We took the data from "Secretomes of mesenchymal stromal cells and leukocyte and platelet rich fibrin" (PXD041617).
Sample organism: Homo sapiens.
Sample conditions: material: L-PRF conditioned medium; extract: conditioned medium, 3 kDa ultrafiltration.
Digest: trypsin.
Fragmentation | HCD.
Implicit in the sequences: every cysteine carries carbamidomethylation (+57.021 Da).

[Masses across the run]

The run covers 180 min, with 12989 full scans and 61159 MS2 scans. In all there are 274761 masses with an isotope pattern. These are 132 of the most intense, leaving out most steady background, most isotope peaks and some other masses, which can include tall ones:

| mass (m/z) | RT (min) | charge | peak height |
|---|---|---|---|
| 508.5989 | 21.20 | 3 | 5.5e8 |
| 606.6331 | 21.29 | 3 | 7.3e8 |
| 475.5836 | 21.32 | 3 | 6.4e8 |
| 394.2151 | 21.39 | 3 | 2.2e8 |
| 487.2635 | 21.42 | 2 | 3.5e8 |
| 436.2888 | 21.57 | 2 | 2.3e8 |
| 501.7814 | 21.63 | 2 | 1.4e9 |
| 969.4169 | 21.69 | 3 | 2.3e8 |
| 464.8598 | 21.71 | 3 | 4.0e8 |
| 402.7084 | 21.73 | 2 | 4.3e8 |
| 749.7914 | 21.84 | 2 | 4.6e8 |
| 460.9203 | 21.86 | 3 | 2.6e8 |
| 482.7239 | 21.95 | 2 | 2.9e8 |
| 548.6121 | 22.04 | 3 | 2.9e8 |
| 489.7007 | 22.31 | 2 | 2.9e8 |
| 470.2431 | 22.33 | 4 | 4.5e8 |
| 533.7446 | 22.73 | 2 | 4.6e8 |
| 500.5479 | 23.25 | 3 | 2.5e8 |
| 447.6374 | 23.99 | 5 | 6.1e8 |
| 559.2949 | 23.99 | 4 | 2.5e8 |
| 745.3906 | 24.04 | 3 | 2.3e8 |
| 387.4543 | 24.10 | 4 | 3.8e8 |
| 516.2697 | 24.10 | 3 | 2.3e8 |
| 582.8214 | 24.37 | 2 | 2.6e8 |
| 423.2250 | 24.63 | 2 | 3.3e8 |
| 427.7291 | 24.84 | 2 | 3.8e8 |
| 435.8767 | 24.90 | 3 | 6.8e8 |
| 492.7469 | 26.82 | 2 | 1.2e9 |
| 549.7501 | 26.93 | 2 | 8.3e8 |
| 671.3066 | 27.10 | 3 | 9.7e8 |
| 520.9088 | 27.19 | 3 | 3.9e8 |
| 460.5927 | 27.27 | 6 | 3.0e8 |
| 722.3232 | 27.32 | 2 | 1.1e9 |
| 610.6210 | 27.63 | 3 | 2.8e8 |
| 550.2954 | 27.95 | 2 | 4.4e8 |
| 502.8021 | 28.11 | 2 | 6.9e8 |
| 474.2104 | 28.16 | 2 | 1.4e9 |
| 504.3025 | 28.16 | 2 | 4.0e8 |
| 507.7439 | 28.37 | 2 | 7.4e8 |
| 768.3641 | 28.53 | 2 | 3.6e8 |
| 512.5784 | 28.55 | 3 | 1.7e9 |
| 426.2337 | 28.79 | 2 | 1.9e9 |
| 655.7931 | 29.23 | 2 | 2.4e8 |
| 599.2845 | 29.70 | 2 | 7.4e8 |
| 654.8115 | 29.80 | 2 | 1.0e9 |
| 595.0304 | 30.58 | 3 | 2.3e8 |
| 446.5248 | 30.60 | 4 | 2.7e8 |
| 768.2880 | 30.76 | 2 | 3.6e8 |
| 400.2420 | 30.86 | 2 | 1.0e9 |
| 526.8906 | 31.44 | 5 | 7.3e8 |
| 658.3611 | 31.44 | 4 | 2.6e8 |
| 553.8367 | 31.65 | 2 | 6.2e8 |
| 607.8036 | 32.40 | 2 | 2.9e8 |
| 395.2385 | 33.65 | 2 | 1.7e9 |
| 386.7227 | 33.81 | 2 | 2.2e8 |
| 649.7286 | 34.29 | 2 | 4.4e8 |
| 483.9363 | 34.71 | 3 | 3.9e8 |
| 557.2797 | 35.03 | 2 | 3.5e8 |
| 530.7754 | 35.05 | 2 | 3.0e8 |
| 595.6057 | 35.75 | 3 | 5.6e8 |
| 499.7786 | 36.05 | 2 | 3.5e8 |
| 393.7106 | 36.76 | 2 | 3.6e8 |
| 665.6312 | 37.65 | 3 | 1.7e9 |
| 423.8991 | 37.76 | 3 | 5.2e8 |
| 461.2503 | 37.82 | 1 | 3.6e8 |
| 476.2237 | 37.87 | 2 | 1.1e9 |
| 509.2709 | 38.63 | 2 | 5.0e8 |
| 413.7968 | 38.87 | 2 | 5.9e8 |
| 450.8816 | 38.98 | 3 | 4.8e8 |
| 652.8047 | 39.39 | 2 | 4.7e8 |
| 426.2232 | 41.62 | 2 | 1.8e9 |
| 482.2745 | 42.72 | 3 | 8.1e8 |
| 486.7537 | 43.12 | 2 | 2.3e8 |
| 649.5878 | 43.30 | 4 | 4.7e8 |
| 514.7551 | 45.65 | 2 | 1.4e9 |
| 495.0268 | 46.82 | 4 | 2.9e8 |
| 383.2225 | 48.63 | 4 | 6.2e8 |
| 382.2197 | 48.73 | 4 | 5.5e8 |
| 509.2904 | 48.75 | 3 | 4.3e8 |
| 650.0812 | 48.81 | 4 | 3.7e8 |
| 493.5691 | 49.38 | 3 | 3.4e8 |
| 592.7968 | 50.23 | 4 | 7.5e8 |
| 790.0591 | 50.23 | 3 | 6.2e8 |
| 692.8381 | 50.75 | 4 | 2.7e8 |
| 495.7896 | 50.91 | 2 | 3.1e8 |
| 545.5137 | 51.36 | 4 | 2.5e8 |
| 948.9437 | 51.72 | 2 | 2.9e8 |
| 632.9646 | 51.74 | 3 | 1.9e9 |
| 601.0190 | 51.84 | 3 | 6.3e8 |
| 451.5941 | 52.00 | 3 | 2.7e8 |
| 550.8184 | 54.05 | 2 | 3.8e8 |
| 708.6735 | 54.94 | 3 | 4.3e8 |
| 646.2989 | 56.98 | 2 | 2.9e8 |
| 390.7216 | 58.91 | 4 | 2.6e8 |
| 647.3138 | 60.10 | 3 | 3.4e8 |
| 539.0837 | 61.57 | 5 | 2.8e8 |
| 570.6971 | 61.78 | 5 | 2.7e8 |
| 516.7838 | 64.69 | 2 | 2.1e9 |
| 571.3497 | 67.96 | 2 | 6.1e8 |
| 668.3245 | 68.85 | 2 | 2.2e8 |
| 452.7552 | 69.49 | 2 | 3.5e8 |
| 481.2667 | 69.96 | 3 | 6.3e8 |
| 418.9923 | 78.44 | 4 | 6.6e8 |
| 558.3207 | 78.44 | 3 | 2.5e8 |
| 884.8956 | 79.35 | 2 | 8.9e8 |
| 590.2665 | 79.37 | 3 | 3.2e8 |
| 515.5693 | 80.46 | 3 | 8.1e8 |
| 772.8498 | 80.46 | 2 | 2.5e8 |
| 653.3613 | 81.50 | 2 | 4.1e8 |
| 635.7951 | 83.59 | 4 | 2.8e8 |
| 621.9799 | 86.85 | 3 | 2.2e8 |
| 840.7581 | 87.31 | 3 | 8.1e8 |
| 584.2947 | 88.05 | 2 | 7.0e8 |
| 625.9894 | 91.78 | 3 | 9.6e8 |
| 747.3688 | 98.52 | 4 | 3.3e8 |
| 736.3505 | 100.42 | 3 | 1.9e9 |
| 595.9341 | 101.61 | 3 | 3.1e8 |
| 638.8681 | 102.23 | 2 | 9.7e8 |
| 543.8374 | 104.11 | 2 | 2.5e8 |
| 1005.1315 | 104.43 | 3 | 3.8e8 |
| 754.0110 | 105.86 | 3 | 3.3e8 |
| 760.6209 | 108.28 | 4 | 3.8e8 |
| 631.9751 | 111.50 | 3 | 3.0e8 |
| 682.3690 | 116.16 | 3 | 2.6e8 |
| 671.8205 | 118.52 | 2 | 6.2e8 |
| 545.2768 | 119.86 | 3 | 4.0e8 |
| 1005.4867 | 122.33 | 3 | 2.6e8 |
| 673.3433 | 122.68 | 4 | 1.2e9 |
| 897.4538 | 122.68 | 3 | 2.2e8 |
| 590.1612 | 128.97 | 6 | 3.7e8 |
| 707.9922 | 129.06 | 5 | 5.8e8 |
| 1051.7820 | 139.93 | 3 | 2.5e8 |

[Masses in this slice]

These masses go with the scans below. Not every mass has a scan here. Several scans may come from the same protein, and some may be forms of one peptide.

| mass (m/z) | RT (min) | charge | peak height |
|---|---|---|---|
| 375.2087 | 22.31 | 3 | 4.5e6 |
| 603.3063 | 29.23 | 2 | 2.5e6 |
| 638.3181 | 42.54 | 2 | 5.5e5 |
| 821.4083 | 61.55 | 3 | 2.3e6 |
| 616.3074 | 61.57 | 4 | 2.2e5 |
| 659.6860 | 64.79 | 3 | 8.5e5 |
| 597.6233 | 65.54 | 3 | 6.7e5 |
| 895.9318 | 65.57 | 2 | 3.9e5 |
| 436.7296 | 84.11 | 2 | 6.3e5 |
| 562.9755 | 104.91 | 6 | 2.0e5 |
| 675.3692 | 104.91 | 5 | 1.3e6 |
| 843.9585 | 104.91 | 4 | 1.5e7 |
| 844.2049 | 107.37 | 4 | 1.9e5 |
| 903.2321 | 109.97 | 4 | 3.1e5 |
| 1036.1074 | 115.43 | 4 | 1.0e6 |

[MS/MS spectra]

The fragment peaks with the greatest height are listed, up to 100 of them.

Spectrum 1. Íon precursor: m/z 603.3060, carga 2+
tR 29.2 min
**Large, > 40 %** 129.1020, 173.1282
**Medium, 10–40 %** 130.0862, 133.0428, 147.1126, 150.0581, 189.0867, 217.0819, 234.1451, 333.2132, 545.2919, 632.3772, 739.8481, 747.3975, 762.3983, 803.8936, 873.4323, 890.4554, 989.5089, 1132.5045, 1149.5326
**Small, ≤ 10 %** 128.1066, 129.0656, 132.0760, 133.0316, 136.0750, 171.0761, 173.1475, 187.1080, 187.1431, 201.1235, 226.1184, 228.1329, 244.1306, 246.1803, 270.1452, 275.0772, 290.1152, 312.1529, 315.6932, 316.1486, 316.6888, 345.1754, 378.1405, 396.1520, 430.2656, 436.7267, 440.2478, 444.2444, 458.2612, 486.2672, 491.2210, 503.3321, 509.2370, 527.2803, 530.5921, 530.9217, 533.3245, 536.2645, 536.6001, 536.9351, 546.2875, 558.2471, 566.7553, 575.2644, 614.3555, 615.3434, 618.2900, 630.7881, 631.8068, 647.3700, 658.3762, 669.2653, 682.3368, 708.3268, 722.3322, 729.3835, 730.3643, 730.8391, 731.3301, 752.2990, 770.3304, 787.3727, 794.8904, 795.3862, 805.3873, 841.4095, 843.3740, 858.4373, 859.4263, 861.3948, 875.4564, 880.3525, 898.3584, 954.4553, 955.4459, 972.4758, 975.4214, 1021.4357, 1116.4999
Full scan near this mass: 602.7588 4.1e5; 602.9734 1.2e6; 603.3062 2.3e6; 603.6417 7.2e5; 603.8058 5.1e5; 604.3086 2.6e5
Best hit: TDVQDNSISVK
Posterior probability: 99%
Source protein: Fibronectin (FN1, P02751)
Ions assigned: [(147.1126, "y1"), (246.1803, "y2"), (333.2132, "y3"), (533.3245, "y5"), (647.3700, "y6"), (762.3983, "y7"), (890.4554, "y8"), (217.0819, "b2"), (316.1486, "b3"), (129.1020, "y1-H2O"), (130.0862, "y1-NH3"), (873.4323, "y8-NH3"), (436.7267, "y8-H2O++"), (486.2672, "y9-H2O++"), (189.0867, "a2")]

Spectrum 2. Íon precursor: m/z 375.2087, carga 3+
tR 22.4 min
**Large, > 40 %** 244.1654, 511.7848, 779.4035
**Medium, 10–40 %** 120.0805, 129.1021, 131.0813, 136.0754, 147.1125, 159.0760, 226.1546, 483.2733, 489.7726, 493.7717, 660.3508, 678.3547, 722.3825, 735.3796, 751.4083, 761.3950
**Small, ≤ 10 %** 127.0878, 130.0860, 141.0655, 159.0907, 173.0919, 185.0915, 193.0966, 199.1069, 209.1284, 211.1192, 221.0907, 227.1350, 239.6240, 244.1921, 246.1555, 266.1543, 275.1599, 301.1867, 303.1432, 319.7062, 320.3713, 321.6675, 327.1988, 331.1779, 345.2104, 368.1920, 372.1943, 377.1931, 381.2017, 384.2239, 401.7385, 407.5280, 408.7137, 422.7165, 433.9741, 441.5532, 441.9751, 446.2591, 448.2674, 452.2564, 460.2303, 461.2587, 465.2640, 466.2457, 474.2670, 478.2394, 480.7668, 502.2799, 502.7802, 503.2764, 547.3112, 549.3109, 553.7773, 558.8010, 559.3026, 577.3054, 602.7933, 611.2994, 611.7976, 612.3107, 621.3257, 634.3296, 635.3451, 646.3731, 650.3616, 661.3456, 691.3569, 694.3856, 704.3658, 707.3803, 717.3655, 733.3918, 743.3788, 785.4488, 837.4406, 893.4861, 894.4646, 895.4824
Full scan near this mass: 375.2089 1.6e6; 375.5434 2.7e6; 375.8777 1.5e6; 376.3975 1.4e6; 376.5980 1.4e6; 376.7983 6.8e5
Best hit: TGYRVTTTPK
Posterior probability: 99%
Source protein: Fibronectin (FN1, P02751)
Ions assigned: [(147.1125, "y1"), (244.1654, "y2"), (345.2104, "y3"), (446.2591, "y4"), (547.3112, "y5"), (646.3731, "y6"), (401.7385, "y7++"), (483.2733, "y8++"), (511.7848, "y9++"), (159.0760, "b2"), (478.2394, "b4"), (239.6240, "b4++"), (577.3054, "b5"), (678.3547, "b6"), (779.4035, "b7"), (129.1021, "y1-H2O"), (130.0860, "y1-NH3"), (226.1546, "y2-H2O"), (227.1350, "y2-NH3"), (327.1988, "y3-H2O"), (785.4488, "y7-NH3"), (474.2670, "y8-H2O++"), (502.7802, "y9-H2O++"), (503.2764, "y9-NH3++"), (141.0655, "b2-H2O"), (460.2303, "b4-H2O"), (559.3026, "b5-H2O"), (660.3508, "b6-H2O"), (761.3950, "b7-H2O"), (381.2017, "b7-H2O++"), (131.0813, "a2"), (549.3109, "a5"), (650.3616, "a6"), (751.4083, "a7"), (193.0966, "internal GY-CO"), (199.1069, "internal TP"), (221.0907, "internal GY"), (377.1931, "internal GYR"), (136.0754, "imm. Y")]

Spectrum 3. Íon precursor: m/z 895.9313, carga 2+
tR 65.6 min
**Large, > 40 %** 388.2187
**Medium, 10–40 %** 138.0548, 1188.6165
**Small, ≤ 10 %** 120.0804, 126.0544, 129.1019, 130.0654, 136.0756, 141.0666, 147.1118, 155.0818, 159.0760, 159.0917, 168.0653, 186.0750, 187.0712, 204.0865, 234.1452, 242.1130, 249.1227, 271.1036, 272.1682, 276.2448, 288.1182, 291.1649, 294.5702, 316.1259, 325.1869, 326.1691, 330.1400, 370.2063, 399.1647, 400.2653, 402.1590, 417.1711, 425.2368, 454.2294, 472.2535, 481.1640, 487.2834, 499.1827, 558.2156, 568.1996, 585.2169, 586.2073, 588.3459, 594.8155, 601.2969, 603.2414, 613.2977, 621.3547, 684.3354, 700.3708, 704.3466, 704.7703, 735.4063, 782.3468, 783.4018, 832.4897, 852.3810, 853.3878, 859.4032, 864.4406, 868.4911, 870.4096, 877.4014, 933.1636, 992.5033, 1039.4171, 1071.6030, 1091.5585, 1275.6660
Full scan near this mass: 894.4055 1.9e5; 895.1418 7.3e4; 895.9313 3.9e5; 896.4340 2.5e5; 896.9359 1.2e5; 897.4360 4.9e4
Best hit: GETGGNSPVQEFTVPGSK
Posterior probability: 99%
Source protein: Fibronectin (FN1, P02751)
Ions assigned: [(147.1118, "y1"), (234.1452, "y2"), (291.1649, "y3"), (388.2187, "y4"), (487.2834, "y5"), (588.3459, "y6"), (735.4063, "y7"), (864.4406, "y8"), (992.5033, "y9"), (1091.5585, "y10"), (1188.6165, "y11"), (594.8155, "y11++"), (1275.6660, "y12"), (187.0712, "b2"), (288.1182, "b3"), (402.1590, "b5"), (603.2414, "b7"), (129.1019, "y1-H2O"), (370.2063, "y4-H2O"), (499.1827, "b6-NH3"), (585.2169, "b7-H2O"), (586.2073, "b7-NH3"), (782.3468, "b9-NH3"), (1039.4171, "b11-NH3"), (159.0760, "a2"), (155.0818, "internal PG"), (242.1130, "internal PGS"), (249.1227, "internal FT"), (316.1259, "internal GGNS"), (325.1869, "internal PVQ"), (330.1400, "internal TGGN"), (454.2294, "internal PVQE"), (601.2969, "internal PVQEF"), (120.0804, "imm. F")]

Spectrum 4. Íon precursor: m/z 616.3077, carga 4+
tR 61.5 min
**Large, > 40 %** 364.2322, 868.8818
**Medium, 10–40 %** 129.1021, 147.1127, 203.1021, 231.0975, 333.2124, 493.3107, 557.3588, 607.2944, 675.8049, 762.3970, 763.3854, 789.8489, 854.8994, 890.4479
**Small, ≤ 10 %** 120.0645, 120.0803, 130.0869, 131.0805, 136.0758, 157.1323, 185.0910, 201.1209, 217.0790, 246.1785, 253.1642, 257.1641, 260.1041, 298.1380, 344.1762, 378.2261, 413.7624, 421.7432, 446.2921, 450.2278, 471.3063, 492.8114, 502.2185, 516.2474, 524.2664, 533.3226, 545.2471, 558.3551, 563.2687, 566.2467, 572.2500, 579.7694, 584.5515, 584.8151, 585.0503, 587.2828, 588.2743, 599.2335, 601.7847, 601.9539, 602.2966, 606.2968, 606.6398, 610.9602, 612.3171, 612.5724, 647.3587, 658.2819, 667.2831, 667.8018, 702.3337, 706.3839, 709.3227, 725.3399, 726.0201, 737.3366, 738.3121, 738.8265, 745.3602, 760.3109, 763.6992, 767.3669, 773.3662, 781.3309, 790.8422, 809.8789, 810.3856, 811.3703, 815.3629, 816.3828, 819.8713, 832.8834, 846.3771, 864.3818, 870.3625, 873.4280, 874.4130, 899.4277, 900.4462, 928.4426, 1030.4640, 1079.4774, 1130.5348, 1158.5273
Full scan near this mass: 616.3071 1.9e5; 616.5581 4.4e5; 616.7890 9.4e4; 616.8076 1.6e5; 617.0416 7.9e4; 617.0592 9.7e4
Relative to scan 1, this peptide measures about 1256.60 Da heavier. Recurring here: that scan's y1, y2, y3, y5, y6, y7 and y8.
Best hit: TEIDKPSQMQVTDVQDNSISVK
Posterior probability: 99%
Source protein: Fibronectin (FN1, P02751)
Ions assigned: [(147.1127, "y1"), (246.1785, "y2"), (333.2124, "y3"), (446.2921, "y4"), (533.3226, "y5"), (647.3587, "y6"), (762.3970, "y7"), (890.4479, "y8"), (231.0975, "b2"), (344.1762, "b3"), (450.2278, "b8++"), (1030.4640, "b9"), (1158.5273, "b10"), (579.7694, "b10++"), (737.3366, "b13++"), (129.1021, "y1-H2O"), (130.0869, "y1-NH3"), (745.3602, "y7-NH3"), (873.4280, "y8-NH3"), (773.3662, "y14-H2O++"), (899.4277, "b16-H2O++"), (203.1021, "a2"), (1130.5348, "a10")]

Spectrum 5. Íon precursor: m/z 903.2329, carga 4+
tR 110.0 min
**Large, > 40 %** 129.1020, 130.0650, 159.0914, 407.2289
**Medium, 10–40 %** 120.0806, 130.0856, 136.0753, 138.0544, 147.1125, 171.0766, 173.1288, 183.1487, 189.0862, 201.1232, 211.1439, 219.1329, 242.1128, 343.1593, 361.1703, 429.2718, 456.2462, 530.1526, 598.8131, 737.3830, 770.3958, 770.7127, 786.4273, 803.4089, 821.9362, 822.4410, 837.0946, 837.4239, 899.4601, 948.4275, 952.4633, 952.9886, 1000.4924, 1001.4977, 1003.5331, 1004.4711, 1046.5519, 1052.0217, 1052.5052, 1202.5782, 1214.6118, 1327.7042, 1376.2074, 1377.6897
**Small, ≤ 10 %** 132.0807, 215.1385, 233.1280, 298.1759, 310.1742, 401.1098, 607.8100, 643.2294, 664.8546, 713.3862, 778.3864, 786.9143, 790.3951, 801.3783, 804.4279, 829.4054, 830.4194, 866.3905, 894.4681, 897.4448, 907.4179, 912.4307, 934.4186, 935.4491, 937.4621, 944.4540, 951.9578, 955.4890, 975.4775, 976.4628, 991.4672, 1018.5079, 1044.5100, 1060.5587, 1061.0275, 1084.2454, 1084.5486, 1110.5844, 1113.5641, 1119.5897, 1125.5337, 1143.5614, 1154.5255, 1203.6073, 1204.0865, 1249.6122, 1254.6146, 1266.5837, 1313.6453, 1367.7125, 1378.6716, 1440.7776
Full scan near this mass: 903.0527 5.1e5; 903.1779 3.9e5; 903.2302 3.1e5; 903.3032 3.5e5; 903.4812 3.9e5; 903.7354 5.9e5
Best hit: STATISGLKPGVDYTITVYAVTGRGDSPASSKPISI
Posterior probability: 90%
Source protein: Fibronectin (FN1, P02751)
Ions assigned: [(219.1329, "y2"), (429.2718, "y4"), (786.4273, "y16++"), (821.9362, "y17++"), (952.9886, "y19++"), (1003.5331, "y20++"), (1110.5844, "y22++"), (1327.7042, "y26++"), (1376.2074, "y27++"), (189.0862, "b2"), (361.1703, "b4"), (1018.5079, "b31+++"), (201.1232, "y2-H2O"), (1084.5486, "y11-NH3"), (1367.7125, "y27-NH3++"), (171.0766, "b2-H2O"), (242.1128, "b3-H2O"), (343.1593, "b4-H2O"), (456.2462, "b5-H2O"), (713.3862, "b8-H2O"), (737.3830, "b15-H2O++"), (894.4681, "b18-NH3++"), (1060.5587, "b21-H2O++"), (298.1759, "internal PIS"), (136.0753, "imm. Y"), (822.4410, "y17++ M+1")]

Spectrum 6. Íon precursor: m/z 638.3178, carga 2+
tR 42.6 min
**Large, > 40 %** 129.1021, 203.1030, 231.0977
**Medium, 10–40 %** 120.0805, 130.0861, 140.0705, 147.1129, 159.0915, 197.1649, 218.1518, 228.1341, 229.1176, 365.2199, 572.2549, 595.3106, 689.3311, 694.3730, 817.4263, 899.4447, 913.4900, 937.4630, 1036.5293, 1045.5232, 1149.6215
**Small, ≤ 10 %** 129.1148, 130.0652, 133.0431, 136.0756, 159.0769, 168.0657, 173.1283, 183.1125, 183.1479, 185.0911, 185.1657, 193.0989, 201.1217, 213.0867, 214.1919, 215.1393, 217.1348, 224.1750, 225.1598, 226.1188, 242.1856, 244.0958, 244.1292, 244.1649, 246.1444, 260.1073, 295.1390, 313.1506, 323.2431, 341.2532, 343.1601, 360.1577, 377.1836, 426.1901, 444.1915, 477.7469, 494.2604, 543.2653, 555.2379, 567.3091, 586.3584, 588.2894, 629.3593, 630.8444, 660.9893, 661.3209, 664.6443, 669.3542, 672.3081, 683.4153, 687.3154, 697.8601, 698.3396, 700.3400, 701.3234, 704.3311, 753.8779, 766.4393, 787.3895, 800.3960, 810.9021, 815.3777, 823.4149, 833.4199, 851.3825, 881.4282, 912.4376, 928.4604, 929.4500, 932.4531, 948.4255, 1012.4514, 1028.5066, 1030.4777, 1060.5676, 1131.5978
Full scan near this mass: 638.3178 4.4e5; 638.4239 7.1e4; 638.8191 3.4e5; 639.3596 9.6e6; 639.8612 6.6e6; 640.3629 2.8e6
Best hit: TEIDKPSQMQV
Posterior probability: 99%
Source protein: Fibronectin (FN1, P02751)
Ions assigned: [(246.1444, "y2"), (377.1836, "y3"), (689.3311, "y6"), (817.4263, "y7"), (932.4531, "y8"), (1045.5232, "y9"), (231.0977, "b2"), (899.4447, "b8"), (1030.4777, "b9"), (228.1341, "y2-H2O"), (229.1176, "y2-NH3"), (360.1577, "y3-NH3"), (672.3081, "y6-NH3"), (800.3960, "y7-NH3"), (1028.5066, "y9-NH3"), (213.0867, "b2-H2O"), (881.4282, "b8-H2O"), (203.1030, "a2"), (295.1390, "internal PSQ-H2O"), (313.1506, "internal PSQ"), (444.1915, "internal PSQM")]

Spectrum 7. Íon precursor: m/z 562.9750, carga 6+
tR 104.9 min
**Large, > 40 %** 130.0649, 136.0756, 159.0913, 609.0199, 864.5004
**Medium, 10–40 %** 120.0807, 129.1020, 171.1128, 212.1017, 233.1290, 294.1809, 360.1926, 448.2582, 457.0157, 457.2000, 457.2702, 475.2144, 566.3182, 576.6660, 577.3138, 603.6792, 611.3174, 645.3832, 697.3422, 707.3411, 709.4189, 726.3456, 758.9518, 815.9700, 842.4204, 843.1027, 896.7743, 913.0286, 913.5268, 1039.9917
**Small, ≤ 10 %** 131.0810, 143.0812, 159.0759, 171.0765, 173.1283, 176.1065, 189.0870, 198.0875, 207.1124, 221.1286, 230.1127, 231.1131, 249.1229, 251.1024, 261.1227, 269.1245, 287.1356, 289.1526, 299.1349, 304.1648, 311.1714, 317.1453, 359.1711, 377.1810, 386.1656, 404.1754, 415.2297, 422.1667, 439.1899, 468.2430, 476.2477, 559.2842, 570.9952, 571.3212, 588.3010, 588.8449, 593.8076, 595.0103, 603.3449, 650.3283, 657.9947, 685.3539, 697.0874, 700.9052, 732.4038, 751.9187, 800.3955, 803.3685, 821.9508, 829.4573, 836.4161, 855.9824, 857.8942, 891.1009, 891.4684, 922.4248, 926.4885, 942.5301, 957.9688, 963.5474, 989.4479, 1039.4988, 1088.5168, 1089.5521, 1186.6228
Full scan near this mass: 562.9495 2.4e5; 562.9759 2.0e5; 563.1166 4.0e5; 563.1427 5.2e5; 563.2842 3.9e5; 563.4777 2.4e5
Best hit: FTQVTPTSLSAQWTPPNVQLTGYRVRVTPK
Posterior probability: 90%
Source protein: Fibronectin (FN1, P02751)
Ions assigned: [(588.8449, "y10++"), (645.3832, "y11++"), (709.4189, "y12++"), (758.9518, "y13++"), (815.9700, "y14++"), (864.5004, "y15++"), (576.6660, "y15+++"), (913.0286, "y16++"), (609.0199, "y16+++"), (963.5474, "y17++"), (249.1229, "b2"), (377.1810, "b3"), (476.2477, "b4"), (129.1020, "y1-H2O"), (700.9052, "y12-NH3++"), (855.9824, "y15-NH3++"), (231.1131, "b2-H2O"), (359.1711, "b3-H2O"), (559.2842, "b5-H2O"), (221.1286, "a2"), (448.2582, "a4"), (131.0810, "internal SA-CO"), (159.0759, "internal SA"), (171.0765, "internal TS-H2O"), (189.0870, "internal TS"), (212.1017, "internal PN"), (230.1127, "internal TQ"), (269.1245, "internal SAQ-H2O"), (287.1356, "internal SAQ"), (311.1714, "internal PNV"), (120.0807, "imm. F"), (136.0756, "imm. Y"), (159.0913, "imm. W"), (913.5268, "y16++ M+1")]

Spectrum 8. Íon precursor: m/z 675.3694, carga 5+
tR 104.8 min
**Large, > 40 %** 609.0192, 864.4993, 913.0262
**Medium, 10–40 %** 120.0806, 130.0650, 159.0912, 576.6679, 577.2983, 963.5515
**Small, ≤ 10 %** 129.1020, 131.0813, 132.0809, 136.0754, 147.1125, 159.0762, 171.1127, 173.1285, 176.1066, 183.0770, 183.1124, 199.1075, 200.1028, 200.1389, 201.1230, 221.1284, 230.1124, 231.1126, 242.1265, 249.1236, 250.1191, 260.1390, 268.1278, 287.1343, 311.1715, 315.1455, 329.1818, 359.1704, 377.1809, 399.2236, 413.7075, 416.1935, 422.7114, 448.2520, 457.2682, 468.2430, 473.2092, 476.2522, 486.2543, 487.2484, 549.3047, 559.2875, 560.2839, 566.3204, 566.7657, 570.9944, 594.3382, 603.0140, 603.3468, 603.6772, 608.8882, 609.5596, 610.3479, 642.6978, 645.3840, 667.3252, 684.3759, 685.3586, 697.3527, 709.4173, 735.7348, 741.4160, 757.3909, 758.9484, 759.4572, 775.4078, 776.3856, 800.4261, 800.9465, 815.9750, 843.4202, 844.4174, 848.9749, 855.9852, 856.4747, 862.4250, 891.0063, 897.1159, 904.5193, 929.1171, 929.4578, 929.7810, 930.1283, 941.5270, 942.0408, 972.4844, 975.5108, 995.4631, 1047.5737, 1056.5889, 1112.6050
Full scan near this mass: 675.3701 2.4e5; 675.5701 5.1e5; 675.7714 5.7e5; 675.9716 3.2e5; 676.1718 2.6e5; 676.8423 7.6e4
The same neutral mass as scan 7, in a different charge state and at about the same time. Shared peaks include scan 7's y12++, y13++, y14++, y15++, y15+++, y16++, y16+++ and y17++.
Best hit: FTQVTPTSLSAQWTPPNVQLTGYRVRVTPK
Posterior probability: 99%
Source protein: Fibronectin (FN1, P02751)
Ions assigned: [(147.1125, "y1"), (645.3840, "y11++"), (709.4173, "y12++"), (758.9484, "y13++"), (815.9750, "y14++"), (864.4993, "y15++"), (576.6679, "y15+++"), (913.0262, "y16++"), (609.0192, "y16+++"), (963.5515, "y17++"), (642.6978, "y17+++"), (1056.5889, "y18++"), (249.1236, "b2"), (377.1809, "b3"), (476.2522, "b4"), (577.2983, "b5"), (775.4078, "b7"), (862.4250, "b8"), (975.5108, "b9"), (129.1020, "y1-H2O"), (855.9852, "y15-NH3++"), (904.5193, "y16-NH3++"), (1047.5737, "y18-H2O++"), (231.1126, "b2-H2O"), (359.1704, "b3-H2O"), (559.2875, "b5-H2O"), (757.3909, "b7-H2O"), (844.4174, "b8-H2O"), (221.1284, "a2"), (448.2520, "a4"), (549.3047, "a5"), (131.0813, "internal SA-CO"), (159.0762, "internal SA"), (171.1127, "internal TP-CO"), (173.1285, "internal VT-CO"), (183.1124, "internal VT-H2O"), (199.1075, "internal TP"), (200.1028, "internal AQ"), (201.1230, "internal VT"), (230.1124, "internal TQ"), (287.1343, "internal SAQ"), (311.1715, "internal PNV"), (315.1455, "internal QW"), (329.1818, "internal TQV"), (399.2236, "internal VTPT"), (416.1935, "internal QWT"), (486.2543, "internal PTSLS"), (120.0806, "imm. F"), (136.0754, "imm. Y"), (159.0912, "imm. W")]

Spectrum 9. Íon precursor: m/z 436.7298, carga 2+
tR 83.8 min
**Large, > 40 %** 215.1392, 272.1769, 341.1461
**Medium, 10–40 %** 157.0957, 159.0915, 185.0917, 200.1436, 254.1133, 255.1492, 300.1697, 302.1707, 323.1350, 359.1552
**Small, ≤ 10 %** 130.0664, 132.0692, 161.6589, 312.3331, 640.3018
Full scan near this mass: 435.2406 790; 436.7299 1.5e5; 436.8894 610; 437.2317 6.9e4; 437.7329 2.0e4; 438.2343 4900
Best hit: WLPSSSPV
Posterior probability: 50%
Runners-up: something unlisted (prob. 50%)
Source protein: Fibronectin (FN1, P02751), if the peptide is right
Ions assigned: [(215.1392, "y2"), (302.1707, "y3"), (300.1697, "b2"), (640.3018, "b6-H2O"), (272.1769, "a2"), (157.0957, "internal PS-CO"), (185.0917, "internal PS"), (359.1552, "internal PSSS"), (159.0915, "imm. W")]

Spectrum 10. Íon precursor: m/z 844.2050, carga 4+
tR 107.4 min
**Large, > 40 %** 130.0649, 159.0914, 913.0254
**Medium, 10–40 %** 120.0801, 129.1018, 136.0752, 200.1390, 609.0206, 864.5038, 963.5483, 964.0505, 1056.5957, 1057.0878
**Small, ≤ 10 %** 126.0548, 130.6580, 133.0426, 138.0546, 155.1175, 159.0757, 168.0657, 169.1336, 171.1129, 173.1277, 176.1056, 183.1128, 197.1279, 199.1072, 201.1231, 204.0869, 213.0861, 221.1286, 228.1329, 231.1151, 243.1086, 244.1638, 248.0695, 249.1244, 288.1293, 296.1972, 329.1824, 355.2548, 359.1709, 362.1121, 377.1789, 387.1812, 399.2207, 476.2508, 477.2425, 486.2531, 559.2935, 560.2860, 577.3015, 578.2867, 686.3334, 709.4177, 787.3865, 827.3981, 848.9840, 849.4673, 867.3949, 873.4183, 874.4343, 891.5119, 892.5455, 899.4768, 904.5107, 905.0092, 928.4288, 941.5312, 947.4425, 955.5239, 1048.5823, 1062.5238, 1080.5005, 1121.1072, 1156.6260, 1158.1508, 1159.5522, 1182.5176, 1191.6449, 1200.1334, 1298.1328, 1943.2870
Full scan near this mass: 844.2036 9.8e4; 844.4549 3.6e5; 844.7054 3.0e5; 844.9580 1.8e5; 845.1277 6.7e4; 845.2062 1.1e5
Compared with scan 8, this peptide measures about 0.98 Da heavier. Shared peaks include that scan's b4, b5, y12++, y15++, y16++, y16+++, y17++ and y18++.
Best hit: FTQVTPTSLSAQ(+0.98)WTPPNVQLTGYRVRVTPK
Posterior probability: 85%
Runners-up: something unlisted (prob. 15%)
Source protein: Fibronectin (FN1, P02751)
Ions assigned: [(244.1638, "y2"), (709.4177, "y12++"), (864.5038, "y15++"), (913.0254, "y16++"), (609.0206, "y16+++"), (963.5483, "y17++"), (1056.5957, "y18++"), (1121.1072, "y19++"), (1156.6260, "y20++"), (1200.1334, "y21++"), (249.1244, "b2"), (377.1789, "b3"), (476.2508, "b4"), (577.3015, "b5"), (129.1018, "y1-H2O"), (904.5107, "y16-NH3++"), (1191.6449, "y21-NH3++"), (231.1151, "b2-H2O"), (359.1709, "b3-H2O"), (559.2935, "b5-H2O"), (221.1286, "a2"), (159.0757, "internal SA"), (171.1129, "internal TP-CO"), (173.1277, "internal VT-CO"), (183.1128, "internal VT-H2O"), (199.1072, "internal TP"), (200.1390, "internal QV-CO"), (201.1231, "internal VT"), (228.1329, "internal QV"), (329.1824, "internal TQV"), (399.2207, "internal VTPT"), (486.2531, "internal PTSLS"), (120.0801, "imm. F"), (136.0752, "imm. Y"), (159.0914, "imm. W"), (905.0092, "y16-NH3++ M+1"), (964.0505, "y17++ M+1")]

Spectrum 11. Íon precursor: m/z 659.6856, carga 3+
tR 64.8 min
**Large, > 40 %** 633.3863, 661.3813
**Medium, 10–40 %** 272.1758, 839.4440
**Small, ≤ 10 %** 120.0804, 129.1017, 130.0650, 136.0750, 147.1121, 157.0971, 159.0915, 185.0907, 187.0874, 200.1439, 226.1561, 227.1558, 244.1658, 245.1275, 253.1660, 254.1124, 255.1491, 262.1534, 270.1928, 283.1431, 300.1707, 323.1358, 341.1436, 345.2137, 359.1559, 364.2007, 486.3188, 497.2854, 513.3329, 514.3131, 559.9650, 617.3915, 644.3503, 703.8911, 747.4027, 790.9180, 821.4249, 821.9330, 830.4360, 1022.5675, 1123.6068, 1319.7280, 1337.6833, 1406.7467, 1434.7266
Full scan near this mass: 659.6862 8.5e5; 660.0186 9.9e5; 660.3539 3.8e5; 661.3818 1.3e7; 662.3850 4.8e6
Against scan 2, the neutral mass is about 853.43 Da heavier. Recurring here: scan 2's y1, y2 and y3.
Best hit: WLPSSSPVTGYRVTTTPK
Posterior probability: 99%
Source protein: Fibronectin (FN1, P02751)
Ions assigned: [(147.1121, "y1"), (244.1658, "y2"), (345.2137, "y3"), (1022.5675, "y9"), (1123.6068, "y10"), (1319.7280, "y12"), (1406.7467, "y13"), (703.8911, "y13++"), (747.4027, "y14++"), (790.9180, "y15++"), (839.4440, "y16++"), (559.9650, "y16+++"), (300.1707, "b2"), (129.1017, "y1-H2O"), (226.1561, "y2-H2O"), (830.4360, "y16-H2O++"), (272.1758, "a2"), (359.1559, "internal PSSS"), (136.0750, "imm. Y"), (159.0915, "imm. W")]

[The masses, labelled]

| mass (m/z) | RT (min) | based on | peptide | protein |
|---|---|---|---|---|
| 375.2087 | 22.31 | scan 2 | TGYRVTTTPK | FN1 |
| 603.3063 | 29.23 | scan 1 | TDVQDNSISVK | FN1 |
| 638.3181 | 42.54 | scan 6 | TEIDKPSQMQV | FN1 |
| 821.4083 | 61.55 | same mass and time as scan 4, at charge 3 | TEIDKPSQMQVTDVQDNSISVK | FN1 |
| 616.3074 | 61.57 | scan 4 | TEIDKPSQMQVTDVQDNSISVK | FN1 |
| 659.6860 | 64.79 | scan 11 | WLPSSSPVTGYRVTTTPK | FN1 |
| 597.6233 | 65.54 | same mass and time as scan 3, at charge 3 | GETGGNSPVQEFTVPGSK | FN1 |
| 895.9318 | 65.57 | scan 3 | GETGGNSPVQEFTVPGSK | FN1 |
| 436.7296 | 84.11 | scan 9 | WLPSSSPV (only a guess) | FN1, if the peptide is right |
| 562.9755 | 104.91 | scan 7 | FTQVTPTSLSAQWTPPNVQLTGYRVRVTPK | FN1 |
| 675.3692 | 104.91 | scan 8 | FTQVTPTSLSAQWTPPNVQLTGYRVRVTPK | FN1 |
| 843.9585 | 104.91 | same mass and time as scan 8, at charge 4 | FTQVTPTSLSAQWTPPNVQLTGYRVRVTPK | FN1 |
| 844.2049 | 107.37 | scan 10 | FTQVTPTSLSAQ(+0.98)WTPPNVQLTGYRVRVTPK | FN1 |
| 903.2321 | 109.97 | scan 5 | STATISGLKPGVDYTITVYAVTGRGDSPASSKPISI | FN1 |
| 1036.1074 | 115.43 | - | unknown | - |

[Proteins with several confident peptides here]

- Scans 1, 2, 3, 4, 5, 6, 7, 8, 10 and 11: 8 peptides of Fibronectin (FN1, P02751). These scans cover residues 1574-1627, 1631-1670 and 1821-1850 of its 2477 residues. Scan 9 may belong here too.